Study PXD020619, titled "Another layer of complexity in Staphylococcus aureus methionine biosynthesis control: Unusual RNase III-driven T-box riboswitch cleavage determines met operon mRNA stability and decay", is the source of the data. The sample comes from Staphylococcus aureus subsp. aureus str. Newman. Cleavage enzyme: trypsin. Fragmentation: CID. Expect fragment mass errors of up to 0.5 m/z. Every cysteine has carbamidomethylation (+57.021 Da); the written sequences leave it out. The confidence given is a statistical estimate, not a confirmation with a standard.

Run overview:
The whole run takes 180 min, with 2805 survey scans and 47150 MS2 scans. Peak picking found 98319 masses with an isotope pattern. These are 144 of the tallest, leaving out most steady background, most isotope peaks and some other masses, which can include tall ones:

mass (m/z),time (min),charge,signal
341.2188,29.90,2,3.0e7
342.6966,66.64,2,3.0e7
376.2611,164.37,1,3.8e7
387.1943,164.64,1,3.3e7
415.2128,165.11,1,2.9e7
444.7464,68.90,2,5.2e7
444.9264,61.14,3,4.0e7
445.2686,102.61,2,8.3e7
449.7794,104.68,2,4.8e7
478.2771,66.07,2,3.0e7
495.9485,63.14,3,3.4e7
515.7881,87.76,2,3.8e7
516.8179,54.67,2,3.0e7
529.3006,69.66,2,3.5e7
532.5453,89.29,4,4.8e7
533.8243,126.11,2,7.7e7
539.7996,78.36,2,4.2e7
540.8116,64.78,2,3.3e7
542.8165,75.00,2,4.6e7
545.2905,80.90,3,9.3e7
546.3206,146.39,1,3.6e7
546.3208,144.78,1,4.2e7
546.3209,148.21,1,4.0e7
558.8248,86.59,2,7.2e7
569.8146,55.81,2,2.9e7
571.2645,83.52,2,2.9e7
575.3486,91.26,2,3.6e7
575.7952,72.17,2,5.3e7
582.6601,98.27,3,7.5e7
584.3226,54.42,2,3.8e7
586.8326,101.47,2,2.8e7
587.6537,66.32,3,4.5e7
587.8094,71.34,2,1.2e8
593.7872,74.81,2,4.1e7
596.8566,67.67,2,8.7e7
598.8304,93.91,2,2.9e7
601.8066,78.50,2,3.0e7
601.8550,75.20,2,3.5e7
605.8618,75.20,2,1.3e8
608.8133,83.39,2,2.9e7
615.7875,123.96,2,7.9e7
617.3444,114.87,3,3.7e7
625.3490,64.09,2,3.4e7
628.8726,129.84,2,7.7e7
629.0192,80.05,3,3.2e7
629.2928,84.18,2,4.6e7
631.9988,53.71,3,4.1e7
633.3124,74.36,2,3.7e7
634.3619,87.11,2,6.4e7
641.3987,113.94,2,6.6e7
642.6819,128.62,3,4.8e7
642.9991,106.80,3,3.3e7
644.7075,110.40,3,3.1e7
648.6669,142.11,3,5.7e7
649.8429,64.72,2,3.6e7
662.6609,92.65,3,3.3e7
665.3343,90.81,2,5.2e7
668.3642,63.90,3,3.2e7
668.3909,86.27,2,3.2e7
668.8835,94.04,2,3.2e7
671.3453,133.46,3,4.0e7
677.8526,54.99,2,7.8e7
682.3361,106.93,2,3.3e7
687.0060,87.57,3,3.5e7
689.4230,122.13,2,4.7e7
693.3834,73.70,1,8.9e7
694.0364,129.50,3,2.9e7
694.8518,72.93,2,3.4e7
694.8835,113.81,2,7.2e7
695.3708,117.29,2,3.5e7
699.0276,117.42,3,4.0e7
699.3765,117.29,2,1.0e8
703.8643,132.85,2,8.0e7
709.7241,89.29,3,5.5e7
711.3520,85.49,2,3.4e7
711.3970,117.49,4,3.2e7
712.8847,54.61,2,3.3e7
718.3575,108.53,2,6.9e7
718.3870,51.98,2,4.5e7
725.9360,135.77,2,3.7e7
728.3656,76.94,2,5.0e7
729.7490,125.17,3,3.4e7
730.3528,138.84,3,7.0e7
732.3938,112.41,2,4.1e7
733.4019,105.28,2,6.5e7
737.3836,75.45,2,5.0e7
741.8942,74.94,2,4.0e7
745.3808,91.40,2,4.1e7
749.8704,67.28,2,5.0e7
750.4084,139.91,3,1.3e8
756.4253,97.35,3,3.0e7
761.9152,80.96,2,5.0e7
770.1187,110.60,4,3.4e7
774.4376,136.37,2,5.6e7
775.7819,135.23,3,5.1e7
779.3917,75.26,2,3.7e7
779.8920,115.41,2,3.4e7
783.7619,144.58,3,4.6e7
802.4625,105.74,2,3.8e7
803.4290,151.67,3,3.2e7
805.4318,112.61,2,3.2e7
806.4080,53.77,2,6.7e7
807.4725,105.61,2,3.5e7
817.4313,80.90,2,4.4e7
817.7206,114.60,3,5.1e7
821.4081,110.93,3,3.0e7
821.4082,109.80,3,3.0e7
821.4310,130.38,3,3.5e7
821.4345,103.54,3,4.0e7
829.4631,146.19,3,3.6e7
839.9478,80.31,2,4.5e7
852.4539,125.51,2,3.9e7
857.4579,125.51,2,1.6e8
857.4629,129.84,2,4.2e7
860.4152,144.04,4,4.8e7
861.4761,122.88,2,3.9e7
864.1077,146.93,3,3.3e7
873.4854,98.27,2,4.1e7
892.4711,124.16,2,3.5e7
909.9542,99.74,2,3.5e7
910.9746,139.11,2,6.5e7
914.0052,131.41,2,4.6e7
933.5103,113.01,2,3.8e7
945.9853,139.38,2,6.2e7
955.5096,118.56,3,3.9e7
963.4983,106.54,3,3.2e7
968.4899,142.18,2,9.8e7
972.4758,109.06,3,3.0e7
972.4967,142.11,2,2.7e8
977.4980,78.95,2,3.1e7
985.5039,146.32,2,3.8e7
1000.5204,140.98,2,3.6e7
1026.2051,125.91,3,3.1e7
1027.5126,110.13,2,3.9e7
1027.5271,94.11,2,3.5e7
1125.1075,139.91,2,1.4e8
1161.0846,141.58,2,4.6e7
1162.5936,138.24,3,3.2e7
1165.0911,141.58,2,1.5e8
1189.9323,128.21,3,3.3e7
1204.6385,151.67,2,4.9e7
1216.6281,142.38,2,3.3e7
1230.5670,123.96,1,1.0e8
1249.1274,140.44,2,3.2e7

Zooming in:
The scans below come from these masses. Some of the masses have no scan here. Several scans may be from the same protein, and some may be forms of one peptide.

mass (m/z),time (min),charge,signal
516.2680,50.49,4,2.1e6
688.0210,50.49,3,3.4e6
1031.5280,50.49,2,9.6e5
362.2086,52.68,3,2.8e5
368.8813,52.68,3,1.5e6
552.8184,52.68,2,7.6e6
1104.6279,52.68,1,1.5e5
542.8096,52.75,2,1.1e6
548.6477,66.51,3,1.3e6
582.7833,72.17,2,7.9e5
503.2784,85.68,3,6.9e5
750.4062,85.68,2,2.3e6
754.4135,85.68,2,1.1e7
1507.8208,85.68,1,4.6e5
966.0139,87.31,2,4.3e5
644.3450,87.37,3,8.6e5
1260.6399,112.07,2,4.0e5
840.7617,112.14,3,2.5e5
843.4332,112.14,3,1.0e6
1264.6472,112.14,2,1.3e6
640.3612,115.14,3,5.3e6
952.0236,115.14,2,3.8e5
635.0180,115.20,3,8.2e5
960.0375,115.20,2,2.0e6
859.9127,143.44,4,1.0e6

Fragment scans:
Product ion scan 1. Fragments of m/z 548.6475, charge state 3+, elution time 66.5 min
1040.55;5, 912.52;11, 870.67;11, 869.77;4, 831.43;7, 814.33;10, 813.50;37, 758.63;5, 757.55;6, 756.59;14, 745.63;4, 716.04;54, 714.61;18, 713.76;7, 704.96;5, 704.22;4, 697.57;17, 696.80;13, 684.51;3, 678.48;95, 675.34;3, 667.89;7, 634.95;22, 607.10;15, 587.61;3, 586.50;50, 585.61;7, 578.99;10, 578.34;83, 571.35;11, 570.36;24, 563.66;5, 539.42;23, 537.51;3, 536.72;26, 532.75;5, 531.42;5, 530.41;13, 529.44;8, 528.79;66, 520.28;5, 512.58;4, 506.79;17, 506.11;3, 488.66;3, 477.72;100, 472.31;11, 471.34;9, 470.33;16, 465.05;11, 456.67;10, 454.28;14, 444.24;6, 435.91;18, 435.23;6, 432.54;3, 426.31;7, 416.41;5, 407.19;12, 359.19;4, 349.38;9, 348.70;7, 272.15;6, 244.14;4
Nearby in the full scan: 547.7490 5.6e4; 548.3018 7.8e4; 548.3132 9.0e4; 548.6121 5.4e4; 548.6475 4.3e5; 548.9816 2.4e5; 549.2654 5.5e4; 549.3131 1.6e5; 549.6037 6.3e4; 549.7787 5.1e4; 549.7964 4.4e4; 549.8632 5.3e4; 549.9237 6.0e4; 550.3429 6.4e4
Annotation: [(359.19, "b3-NH3"), (407.19, "y7++ or b7-H2O++"), (416.41, "b7++"), (435.91, "y8++"), (472.31, "b4-NH3 or y4-NH3"), (528.79, "y9++"), (570.36, "b5-H2O"), (578.34, "b10++ or y10++"), (586.50, "y5"), (587.61, "y5 13C"), (634.95, "y11++"), (678.48, "y12++"), (697.57, "y6-NH3"), (714.61, "y6"), (745.63, "b13++"), (813.50, "y7"), (814.33, "y7 13C"), (831.43, "b7"), (870.67, "y8"), (912.52, "b8-H2O"), (1040.55, "b9-H2O")]
Sequence: QCSIVWGVQPVVK[Label:13C(6)15N(2)]K[Label:13C(6)15N(2)] (98%)

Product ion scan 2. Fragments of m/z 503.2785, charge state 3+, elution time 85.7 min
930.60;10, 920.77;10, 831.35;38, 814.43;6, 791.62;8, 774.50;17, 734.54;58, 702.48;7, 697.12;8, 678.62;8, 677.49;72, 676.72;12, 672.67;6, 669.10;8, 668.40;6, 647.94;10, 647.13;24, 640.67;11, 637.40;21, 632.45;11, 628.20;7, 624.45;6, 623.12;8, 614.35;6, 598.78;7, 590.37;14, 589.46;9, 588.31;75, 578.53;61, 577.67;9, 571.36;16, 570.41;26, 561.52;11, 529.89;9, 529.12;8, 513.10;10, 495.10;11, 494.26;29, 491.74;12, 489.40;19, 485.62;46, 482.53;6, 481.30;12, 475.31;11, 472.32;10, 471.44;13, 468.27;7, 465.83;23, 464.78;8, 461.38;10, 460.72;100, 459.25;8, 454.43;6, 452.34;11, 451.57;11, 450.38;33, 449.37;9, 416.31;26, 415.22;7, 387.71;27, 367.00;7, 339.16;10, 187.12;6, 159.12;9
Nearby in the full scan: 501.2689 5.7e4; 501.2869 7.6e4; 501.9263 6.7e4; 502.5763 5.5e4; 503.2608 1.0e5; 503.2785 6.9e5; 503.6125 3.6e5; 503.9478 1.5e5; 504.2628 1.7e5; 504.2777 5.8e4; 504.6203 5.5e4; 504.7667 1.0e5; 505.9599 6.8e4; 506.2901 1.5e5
Compared with scan 1, this peptide measures about 136.11 Da lighter. The peaks in common include that scan's b7 and b7++. Moved by the same mass, divided by the ion's charge: scan 1's y5 to 450.38 (y4 here), y8 to 734.54 (y7 here), y9++ to 460.72 (y8++ here).
Annotation: [(159.12, "imm W"), (339.16, "y6++"), (387.71, "b6++"), (416.31, "b7++"), (450.38, "y4"), (451.57, "y4 13C"), (460.72, "y8++"), (465.83, "b8++"), (489.40, "b4"), (529.89, "b9++"), (570.41, "b5-H2O"), (578.53, "y5 or b10++"), (588.31, "b5"), (589.46, "b5 13C"), (628.20, "b11++"), (668.40, "b12-H2O++"), (677.49, "y6 or b12++"), (734.54, "y7"), (774.50, "b6"), (814.43, "b7-NH3"), (831.35, "b7"), (920.77, "y8"), (930.60, "b8")]
Sequence: QCSIVWGVQPVVK[Label:13C(6)15N(2)] (99%)

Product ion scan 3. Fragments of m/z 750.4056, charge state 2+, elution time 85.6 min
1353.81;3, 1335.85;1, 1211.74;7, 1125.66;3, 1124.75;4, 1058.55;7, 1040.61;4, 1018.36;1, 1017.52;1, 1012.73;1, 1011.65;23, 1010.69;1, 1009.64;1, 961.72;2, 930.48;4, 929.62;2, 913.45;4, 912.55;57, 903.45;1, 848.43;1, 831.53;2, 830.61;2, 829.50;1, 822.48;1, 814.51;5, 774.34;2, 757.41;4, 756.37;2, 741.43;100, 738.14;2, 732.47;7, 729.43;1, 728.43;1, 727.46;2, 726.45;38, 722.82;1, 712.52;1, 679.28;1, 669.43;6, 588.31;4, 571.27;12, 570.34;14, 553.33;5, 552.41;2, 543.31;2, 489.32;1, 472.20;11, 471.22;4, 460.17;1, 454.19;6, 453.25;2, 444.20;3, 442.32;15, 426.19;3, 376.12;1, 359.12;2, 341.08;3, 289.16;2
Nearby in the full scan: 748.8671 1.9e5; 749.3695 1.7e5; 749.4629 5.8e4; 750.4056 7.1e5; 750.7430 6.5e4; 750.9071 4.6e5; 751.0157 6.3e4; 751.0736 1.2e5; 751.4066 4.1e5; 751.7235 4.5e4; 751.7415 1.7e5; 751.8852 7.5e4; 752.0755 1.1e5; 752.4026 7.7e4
Against scan 2, this peptide measures about 8.02 Da lighter. Recurring here: scan 2's b5, b6 and b8. Shifted by that mass: that scan's y4 to 442.32, y7 to 726.45, y8 to 912.55.
Annotation: [(359.12, "b3-NH3"), (442.32, "y4"), (471.22, "b4-H2O"), (472.20, "b4-NH3"), (552.41, "y5-H2O"), (553.33, "y5-NH3"), (570.34, "y5 or b5-H2O"), (588.31, "b5"), (669.43, "y6"), (726.45, "y7"), (727.46, "y7 13C"), (741.43, "parent-H2O++"), (756.37, "b6-H2O"), (757.41, "b6-NH3"), (774.34, "b6"), (814.51, "b7-NH3"), (912.55, "y8"), (930.48, "b8"), (1011.65, "y9"), (1012.73, "y9 13C"), (1040.61, "b9-H2O"), (1058.55, "b9"), (1124.75, "y10"), (1125.66, "y10 13C"), (1211.74, "y11")]
Sequence: QCSIVWGVQPVVK (99%)

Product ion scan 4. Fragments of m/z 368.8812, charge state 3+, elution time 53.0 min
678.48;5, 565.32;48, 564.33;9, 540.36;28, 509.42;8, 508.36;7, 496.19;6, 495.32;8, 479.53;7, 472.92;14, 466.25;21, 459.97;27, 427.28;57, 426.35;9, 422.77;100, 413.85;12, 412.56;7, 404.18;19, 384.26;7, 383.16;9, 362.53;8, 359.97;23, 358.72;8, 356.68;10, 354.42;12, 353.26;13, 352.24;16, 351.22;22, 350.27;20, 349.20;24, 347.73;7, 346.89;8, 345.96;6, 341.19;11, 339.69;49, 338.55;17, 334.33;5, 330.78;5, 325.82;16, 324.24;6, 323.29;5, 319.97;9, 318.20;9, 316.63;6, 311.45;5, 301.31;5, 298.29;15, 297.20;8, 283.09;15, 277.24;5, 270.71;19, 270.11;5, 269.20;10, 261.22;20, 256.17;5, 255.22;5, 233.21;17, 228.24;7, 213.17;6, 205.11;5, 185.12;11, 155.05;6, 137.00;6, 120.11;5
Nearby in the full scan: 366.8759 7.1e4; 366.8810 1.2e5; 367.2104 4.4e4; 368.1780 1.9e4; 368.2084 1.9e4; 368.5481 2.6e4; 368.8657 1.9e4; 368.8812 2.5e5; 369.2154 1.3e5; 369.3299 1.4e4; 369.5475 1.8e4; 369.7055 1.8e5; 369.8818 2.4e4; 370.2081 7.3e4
Annotation: [(185.12, "y1"), (270.71, "y4++"), (283.09, "b5++"), (298.29, "y2"), (323.29, "a3"), (339.69, "b6++"), (351.22, "b3"), (404.18, "b7++"), (427.28, "y3"), (466.25, "b4"), (540.36, "y4"), (565.32, "b5"), (678.48, "b6")]
Sequence: R[Label:13C(6)15N(4)]PSDVLEIR[Label:13C(6)15N(4)] (99%)

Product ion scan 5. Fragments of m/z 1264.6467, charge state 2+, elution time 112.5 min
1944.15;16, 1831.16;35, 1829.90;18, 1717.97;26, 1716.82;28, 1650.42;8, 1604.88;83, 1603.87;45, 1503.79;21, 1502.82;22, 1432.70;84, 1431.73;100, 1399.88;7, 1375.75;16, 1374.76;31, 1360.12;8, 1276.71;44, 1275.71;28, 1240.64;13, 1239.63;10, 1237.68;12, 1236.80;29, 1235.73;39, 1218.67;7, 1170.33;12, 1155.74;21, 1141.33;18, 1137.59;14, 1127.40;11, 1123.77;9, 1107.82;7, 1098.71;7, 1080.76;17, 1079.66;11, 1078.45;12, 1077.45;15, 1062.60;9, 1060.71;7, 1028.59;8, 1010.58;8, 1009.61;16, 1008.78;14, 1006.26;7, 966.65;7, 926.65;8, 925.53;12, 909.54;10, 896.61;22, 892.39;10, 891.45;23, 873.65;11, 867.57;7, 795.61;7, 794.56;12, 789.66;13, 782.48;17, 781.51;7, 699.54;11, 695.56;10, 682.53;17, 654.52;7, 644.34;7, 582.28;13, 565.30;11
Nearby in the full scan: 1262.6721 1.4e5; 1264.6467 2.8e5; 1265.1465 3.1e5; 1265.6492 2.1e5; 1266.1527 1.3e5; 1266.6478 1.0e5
Annotation: [(682.53, "b7-NH3"), (699.54, "b7"), (794.56, "b8-H2O"), (891.45, "y8"), (892.39, "y8 13C"), (925.53, "b9"), (926.65, "b9 13C"), (1008.78, "b10-H2O"), (1009.61, "b10-NH3"), (1010.58, "b10-NH3 13C"), (1028.59, "y20++"), (1077.45, "y10"), (1078.45, "y10 13C"), (1080.76, "b11-NH3"), (1235.73, "b13-H2O"), (1275.71, "y12"), (1374.76, "y13"), (1375.75, "y13 13C"), (1431.73, "y14"), (1432.70, "y14 13C"), (1502.82, "y15"), (1503.79, "y15 13C"), (1603.87, "y16"), (1716.82, "y17"), (1717.97, "y17 13C"), (1829.90, "y18")]
Sequence: VSNGDLIIITAGVPTGETGTTNMMK[Label:13C(6)15N(2)] (90%)

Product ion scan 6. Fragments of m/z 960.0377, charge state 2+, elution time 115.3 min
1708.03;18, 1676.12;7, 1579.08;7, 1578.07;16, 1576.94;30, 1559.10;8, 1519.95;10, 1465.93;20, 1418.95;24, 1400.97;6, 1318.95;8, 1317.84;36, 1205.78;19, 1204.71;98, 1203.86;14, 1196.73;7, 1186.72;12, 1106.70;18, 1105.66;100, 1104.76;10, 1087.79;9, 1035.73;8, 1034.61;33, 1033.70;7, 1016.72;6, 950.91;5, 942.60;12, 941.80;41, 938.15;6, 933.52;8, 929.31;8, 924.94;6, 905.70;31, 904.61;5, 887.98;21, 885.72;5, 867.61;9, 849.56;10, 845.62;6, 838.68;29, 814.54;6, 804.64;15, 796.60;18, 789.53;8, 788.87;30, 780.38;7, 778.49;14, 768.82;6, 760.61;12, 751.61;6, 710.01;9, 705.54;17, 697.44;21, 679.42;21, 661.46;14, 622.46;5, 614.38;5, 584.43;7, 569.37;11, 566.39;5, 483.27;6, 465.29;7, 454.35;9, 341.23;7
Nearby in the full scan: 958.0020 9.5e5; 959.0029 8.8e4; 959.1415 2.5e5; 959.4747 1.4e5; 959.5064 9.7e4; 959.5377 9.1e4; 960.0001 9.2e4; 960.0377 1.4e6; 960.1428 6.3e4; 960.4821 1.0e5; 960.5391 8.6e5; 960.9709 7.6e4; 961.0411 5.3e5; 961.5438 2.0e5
Annotation: [(341.23, "y3"), (454.35, "y4"), (483.27, "b6-H2O"), (569.37, "y5"), (584.43, "b7-H2O"), (697.44, "b8-H2O"), (705.54, "y6"), (710.01, "y13++"), (751.61, "y14-H2O++"), (760.61, "y14++"), (796.60, "b9-H2O"), (804.64, "y7"), (814.54, "b9"), (838.68, "y16++"), (867.61, "b10-H2O"), (885.72, "b10"), (887.98, "y17++"), (905.70, "y8"), (1016.72, "y9-H2O"), (1034.61, "y9"), (1035.73, "y9 13C"), (1087.79, "y10-H2O or a12"), (1105.66, "y10"), (1106.70, "y10 13C"), (1186.72, "y11-H2O or a13"), (1196.73, "b13-H2O"), (1204.71, "y11"), (1205.78, "y11 13C"), (1317.84, "y12"), (1318.95, "y12 13C"), (1400.97, "y13-H2O"), (1418.95, "y13"), (1465.93, "b15"), (1519.95, "y14"), (1576.94, "y15"), (1578.07, "y15 13C"), (1676.12, "y16"), (1708.03, "b17")]
Sequence: GSVVGTTLVAETVK[Label:13C(6)15N(2)]DLEGK[Label:13C(6)15N(2)] (99%)

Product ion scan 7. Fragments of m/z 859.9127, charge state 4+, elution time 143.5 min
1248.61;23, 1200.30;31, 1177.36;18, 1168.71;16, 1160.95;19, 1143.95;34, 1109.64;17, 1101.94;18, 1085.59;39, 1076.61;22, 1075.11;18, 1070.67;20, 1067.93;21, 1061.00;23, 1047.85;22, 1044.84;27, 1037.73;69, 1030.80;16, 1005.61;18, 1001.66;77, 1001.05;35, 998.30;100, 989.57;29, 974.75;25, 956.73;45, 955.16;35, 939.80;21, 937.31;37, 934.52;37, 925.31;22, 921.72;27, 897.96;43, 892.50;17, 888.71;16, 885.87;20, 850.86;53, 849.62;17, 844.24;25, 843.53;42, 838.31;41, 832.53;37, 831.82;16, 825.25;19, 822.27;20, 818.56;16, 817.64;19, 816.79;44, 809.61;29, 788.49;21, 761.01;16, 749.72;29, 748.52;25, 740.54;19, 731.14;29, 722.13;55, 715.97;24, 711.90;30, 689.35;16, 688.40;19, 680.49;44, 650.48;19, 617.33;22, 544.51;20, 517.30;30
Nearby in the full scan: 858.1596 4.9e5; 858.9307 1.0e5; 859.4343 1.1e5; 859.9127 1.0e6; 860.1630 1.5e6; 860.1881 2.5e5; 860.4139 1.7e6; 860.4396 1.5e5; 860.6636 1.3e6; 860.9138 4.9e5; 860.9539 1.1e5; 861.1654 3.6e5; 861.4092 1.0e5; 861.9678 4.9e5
Annotation: [(680.49, "y6"), (722.13, "y14++"), (832.53, "b17++"), (843.53, "y7"), (897.96, "b18++"), (937.31, "y18++"), (956.73, "y8"), (998.30, "b20++"), (1177.36, "b24++")]
Sequence: AEASDVANAIYDGTDAVMLSGETAAGLYPEEAVK[Label:13C(6)15N(2)] (60%); alternatively something else (40%)

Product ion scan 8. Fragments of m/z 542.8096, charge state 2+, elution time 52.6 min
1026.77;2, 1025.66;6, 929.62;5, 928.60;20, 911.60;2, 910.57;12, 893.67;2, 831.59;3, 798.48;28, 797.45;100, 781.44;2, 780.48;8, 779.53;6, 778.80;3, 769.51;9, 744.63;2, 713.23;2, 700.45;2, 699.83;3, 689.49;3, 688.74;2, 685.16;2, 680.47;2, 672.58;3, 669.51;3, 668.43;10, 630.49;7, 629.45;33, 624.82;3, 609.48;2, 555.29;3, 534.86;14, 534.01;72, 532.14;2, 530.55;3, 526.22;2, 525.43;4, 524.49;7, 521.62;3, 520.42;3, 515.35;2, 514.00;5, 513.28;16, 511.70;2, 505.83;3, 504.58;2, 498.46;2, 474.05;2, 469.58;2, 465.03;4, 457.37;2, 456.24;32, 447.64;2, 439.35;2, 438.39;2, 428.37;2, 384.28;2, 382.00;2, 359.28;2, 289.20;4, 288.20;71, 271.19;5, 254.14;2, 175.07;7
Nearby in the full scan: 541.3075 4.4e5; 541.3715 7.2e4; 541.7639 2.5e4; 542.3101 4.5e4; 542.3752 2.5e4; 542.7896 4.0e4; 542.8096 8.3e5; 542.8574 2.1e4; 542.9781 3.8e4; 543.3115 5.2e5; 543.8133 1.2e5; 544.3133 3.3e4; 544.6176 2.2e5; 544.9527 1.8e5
Annotation: [(175.07, "y1"), (254.14, "b2"), (271.19, "y2-NH3"), (288.20, "y2"), (438.39, "b4-H2O"), (456.24, "b4"), (457.37, "b4 13C"), (513.28, "y4-NH3"), (534.01, "parent-H2O++"), (555.29, "b5"), (629.45, "y5"), (630.49, "y5 13C"), (668.43, "b6"), (669.51, "b6 13C"), (769.51, "a7"), (779.53, "b7-H2O"), (780.48, "b7-NH3"), (781.44, "b7-NH3 13C"), (797.45, "b7"), (798.48, "b7 13C"), (831.59, "y7"), (910.57, "b8"), (928.60, "y8"), (929.62, "y8 13C")]
Sequence: RPSDVLEIR (99%)

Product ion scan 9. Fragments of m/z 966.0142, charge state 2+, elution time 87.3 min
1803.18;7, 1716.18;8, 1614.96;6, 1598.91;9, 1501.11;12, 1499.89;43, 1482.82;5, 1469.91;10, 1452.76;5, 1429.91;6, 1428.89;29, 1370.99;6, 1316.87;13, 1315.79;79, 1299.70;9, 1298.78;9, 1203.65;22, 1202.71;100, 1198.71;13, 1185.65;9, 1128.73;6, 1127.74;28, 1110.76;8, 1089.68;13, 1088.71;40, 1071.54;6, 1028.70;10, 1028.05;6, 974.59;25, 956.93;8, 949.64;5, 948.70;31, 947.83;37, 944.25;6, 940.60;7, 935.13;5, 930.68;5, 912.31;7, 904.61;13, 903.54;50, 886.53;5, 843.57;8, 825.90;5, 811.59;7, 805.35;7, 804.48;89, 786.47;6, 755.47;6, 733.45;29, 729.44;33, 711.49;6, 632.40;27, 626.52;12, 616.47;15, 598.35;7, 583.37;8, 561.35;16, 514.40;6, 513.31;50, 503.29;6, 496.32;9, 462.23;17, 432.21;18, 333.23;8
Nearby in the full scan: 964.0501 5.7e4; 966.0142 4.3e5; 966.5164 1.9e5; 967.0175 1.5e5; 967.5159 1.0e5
Annotation: [(333.23, "y3"), (432.21, "b4"), (462.23, "y4"), (503.29, "b5"), (561.35, "y5"), (598.35, "b6-H2O"), (616.47, "b6"), (632.40, "y6"), (711.49, "b7-H2O"), (729.44, "b7"), (733.45, "y7"), (786.47, "y8-H2O"), (804.48, "y8"), (805.35, "y8 13C"), (843.57, "b8"), (886.53, "y9-NH3"), (903.54, "y9"), (904.61, "y9 13C"), (940.60, "b9-NH3"), (974.59, "y10"), (1028.70, "b10"), (1071.54, "y11-NH3"), (1088.71, "y11"), (1089.68, "y11 13C"), (1110.76, "b11-NH3"), (1127.74, "b11"), (1128.73, "b11 13C"), (1185.65, "y12-NH3"), (1198.71, "b12"), (1202.71, "y12"), (1203.65, "y12 13C"), (1298.78, "y13-NH3"), (1299.70, "b13"), (1315.79, "y13"), (1316.87, "y13 13C"), (1428.89, "y14"), (1429.91, "y14 13C"), (1452.76, "b15-NH3"), (1469.91, "b15"), (1482.82, "y15-NH3"), (1499.89, "y15"), (1598.91, "b16"), (1614.96, "y16")]
Sequence: KSTDALLNNAVATAVETGR (99%)

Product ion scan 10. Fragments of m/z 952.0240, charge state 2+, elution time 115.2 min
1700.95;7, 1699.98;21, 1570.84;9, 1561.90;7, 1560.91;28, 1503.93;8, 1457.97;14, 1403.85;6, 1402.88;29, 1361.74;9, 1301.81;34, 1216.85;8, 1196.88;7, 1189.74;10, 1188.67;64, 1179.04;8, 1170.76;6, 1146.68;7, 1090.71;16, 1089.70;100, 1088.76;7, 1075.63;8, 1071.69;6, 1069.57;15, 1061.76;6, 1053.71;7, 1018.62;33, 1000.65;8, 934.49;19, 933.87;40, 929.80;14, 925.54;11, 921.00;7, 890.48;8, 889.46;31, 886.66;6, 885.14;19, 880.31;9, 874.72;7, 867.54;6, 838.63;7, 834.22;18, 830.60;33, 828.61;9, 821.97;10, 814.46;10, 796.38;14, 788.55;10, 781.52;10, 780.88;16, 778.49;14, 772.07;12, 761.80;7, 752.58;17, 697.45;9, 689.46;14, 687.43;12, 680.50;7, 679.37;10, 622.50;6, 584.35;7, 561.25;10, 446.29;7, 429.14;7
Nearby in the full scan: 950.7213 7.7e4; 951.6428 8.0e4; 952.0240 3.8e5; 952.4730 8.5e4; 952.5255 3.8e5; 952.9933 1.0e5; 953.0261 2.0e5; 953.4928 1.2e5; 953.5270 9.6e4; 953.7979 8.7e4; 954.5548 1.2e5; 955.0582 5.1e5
Relative to scan 6, the neutral mass is about 16.03 Da lighter. Recurring here: scan 6's b9. Moved by the same mass: that scan's y6 to 689.46, y7 to 788.55, y8 to 889.46, y9 to 1018.62, y10 to 1089.70.
Annotation: [(446.29, "y4"), (561.25, "y5"), (584.35, "b7-H2O"), (687.43, "a8"), (689.46, "y6"), (697.45, "b8-H2O"), (752.58, "y14++"), (772.07, "y15-H2O++"), (788.55, "y7"), (814.46, "b9"), (830.60, "y16++"), (867.54, "b10-H2O"), (880.31, "y17++"), (889.46, "y8"), (890.48, "y8 13C"), (1000.65, "y9-H2O"), (1018.62, "y9"), (1071.69, "y10-H2O"), (1089.70, "y10"), (1090.71, "y10 13C"), (1170.76, "y11-H2O"), (1188.67, "y11"), (1189.74, "y11 13C"), (1301.81, "y12"), (1402.88, "y13"), (1403.85, "y13 13C"), (1457.97, "b15"), (1503.93, "y14"), (1560.91, "y15"), (1561.90, "y15 13C"), (1570.84, "b16"), (1699.98, "b17"), (1700.95, "b17 13C")]
Sequence: GSVVGTTLVAETVKDLEGK (99%)

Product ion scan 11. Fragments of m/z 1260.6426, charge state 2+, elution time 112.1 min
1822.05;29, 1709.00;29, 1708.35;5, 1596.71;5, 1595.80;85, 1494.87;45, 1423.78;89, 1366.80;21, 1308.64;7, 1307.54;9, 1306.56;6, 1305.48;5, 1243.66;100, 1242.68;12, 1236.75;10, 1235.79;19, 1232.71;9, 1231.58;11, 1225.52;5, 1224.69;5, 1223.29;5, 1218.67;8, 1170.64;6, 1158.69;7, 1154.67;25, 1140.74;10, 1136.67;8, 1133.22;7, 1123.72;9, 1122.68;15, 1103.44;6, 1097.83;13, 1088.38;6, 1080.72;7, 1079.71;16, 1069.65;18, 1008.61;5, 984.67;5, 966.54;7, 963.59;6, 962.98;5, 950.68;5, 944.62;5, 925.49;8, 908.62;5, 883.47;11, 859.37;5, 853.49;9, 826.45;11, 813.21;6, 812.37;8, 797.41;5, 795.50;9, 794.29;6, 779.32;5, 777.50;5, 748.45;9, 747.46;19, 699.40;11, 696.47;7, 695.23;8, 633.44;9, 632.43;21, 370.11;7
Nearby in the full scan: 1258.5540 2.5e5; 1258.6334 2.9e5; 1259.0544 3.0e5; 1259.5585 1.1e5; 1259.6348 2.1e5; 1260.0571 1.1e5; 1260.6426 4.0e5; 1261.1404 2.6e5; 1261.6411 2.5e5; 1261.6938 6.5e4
Compared with scan 5, this peptide measures about 8.01 Da lighter. Recurring here: that scan's b7 and b9. Shifted by that mass: scan 5's y8 to 883.47, y10 to 1069.65, y13 to 1366.80, y14 to 1423.78, y15 to 1494.87.
Annotation: [(699.40, "b7"), (795.50, "b8-NH3"), (883.47, "y8"), (908.62, "b9-NH3"), (925.49, "b9"), (1008.61, "b10-H2O"), (1069.65, "y10"), (1079.71, "b11-H2O"), (1097.83, "b11"), (1136.67, "b12-H2O"), (1154.67, "b12"), (1158.69, "y23-H2O++"), (1170.64, "y11"), (1235.79, "b13-H2O"), (1236.75, "b13-H2O 13C"), (1366.80, "y13"), (1423.78, "y14"), (1494.87, "y15"), (1595.80, "y16"), (1596.71, "y16 13C"), (1709.00, "y17"), (1822.05, "y18")]
Sequence: VSNGDLIIITAGVPTGETGTTNMMK (90%)

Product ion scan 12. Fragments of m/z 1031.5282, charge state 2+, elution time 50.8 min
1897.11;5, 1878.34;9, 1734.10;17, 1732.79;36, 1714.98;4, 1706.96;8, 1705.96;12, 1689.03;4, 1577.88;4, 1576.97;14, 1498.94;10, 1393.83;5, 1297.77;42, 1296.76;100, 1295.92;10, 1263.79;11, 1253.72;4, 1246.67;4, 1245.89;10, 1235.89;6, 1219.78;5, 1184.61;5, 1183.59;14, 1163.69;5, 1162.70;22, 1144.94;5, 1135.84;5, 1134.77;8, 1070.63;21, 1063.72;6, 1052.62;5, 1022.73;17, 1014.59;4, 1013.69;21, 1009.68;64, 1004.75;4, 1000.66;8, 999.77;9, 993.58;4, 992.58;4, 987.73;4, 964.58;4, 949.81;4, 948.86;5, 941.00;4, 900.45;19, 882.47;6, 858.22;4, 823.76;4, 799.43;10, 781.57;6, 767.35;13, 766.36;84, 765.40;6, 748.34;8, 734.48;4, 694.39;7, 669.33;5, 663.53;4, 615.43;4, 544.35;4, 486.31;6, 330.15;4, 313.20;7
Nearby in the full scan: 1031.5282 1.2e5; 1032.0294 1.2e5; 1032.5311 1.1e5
Annotation: [(313.20, "b2-NH3"), (330.15, "b2"), (486.31, "y4"), (615.43, "y5"), (748.34, "b6-H2O"), (766.36, "b6"), (767.35, "b6 13C"), (781.57, "y7-H2O"), (799.43, "y7"), (882.47, "y8-H2O"), (900.45, "y8"), (964.58, "a8"), (992.58, "b8"), (999.77, "y9"), (1022.73, "parent-H2O++"), (1052.62, "y10-H2O"), (1063.72, "b9"), (1070.63, "y10"), (1134.77, "a10"), (1162.70, "b10"), (1163.69, "b10 13C"), (1183.59, "y11"), (1184.61, "y11 13C"), (1235.89, "a11"), (1245.89, "b11-H2O"), (1263.79, "b11"), (1296.76, "y12"), (1297.77, "y12 13C"), (1393.83, "y13-H2O"), (1498.94, "y14"), (1576.97, "b14"), (1577.88, "b14 13C"), (1689.03, "b15-NH3"), (1705.96, "b15"), (1706.96, "b15 13C"), (1714.98, "y16-H2O"), (1732.79, "y16")]
Sequence: YR[Label:13C(6)15N(4)]PHSDIIAVTPSEETAR[Label:13C(6)15N(4)] (99%)

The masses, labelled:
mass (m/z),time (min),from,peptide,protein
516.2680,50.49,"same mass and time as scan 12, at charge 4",YR[Label:13C(6)15N(4)]PHSDIIAVTPSEETAR[Label:13C(6)15N(4)],pyk
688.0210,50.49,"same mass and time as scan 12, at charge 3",YR[Label:13C(6)15N(4)]PHSDIIAVTPSEETAR[Label:13C(6)15N(4)],pyk
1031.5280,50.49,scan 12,YR[Label:13C(6)15N(4)]PHSDIIAVTPSEETAR[Label:13C(6)15N(4)],pyk
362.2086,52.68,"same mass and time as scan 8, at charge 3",RPSDVLEIR,pyk
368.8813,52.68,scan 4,R[Label:13C(6)15N(4)]PSDVLEIR[Label:13C(6)15N(4)],pyk
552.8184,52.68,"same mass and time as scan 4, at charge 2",R[Label:13C(6)15N(4)]PSDVLEIR[Label:13C(6)15N(4)],pyk
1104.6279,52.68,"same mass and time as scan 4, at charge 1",R[Label:13C(6)15N(4)]PSDVLEIR[Label:13C(6)15N(4)],pyk
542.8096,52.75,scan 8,RPSDVLEIR,pyk
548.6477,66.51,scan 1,QCSIVWGVQPVVK[Label:13C(6)15N(2)]K[Label:13C(6)15N(2)],pyk
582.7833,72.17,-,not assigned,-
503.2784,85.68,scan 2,QCSIVWGVQPVVK[Label:13C(6)15N(2)],pyk
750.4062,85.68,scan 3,QCSIVWGVQPVVK,pyk
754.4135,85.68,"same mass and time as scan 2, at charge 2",QCSIVWGVQPVVK[Label:13C(6)15N(2)],pyk
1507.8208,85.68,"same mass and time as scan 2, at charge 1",QCSIVWGVQPVVK[Label:13C(6)15N(2)],pyk
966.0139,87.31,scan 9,KSTDALLNNAVATAVETGR,pyk
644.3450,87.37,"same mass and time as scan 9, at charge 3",KSTDALLNNAVATAVETGR,pyk
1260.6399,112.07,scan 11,VSNGDLIIITAGVPTGETGTTNMMK,pyk
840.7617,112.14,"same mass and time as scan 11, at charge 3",VSNGDLIIITAGVPTGETGTTNMMK,pyk
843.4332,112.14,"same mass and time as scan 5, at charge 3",VSNGDLIIITAGVPTGETGTTNMMK[Label:13C(6)15N(2)],pyk
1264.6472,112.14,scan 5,VSNGDLIIITAGVPTGETGTTNMMK[Label:13C(6)15N(2)],pyk
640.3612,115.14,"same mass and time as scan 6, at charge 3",GSVVGTTLVAETVK[Label:13C(6)15N(2)]DLEGK[Label:13C(6)15N(2)],pyk
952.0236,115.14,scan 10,GSVVGTTLVAETVKDLEGK,pyk
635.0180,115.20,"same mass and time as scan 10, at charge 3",GSVVGTTLVAETVKDLEGK,pyk
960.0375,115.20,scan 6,GSVVGTTLVAETVK[Label:13C(6)15N(2)]DLEGK[Label:13C(6)15N(2)],pyk
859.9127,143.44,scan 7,AEASDVANAIYDGTDAVMLSGETAAGLYPEEAVK[Label:13C(6)15N(2)] (uncertain),"pyk, if the peptide is right"

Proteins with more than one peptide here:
- Scans 1, 2, 3, 4, 5, 6, 8, 9, 10, 11 and 12: 7 peptides of Pyruvate kinase (pyk, Q99TG5). These scans cover residues 196-204, 391-422, 425-468 and 485-503 of its 585 residues. Scan 7 may belong here too.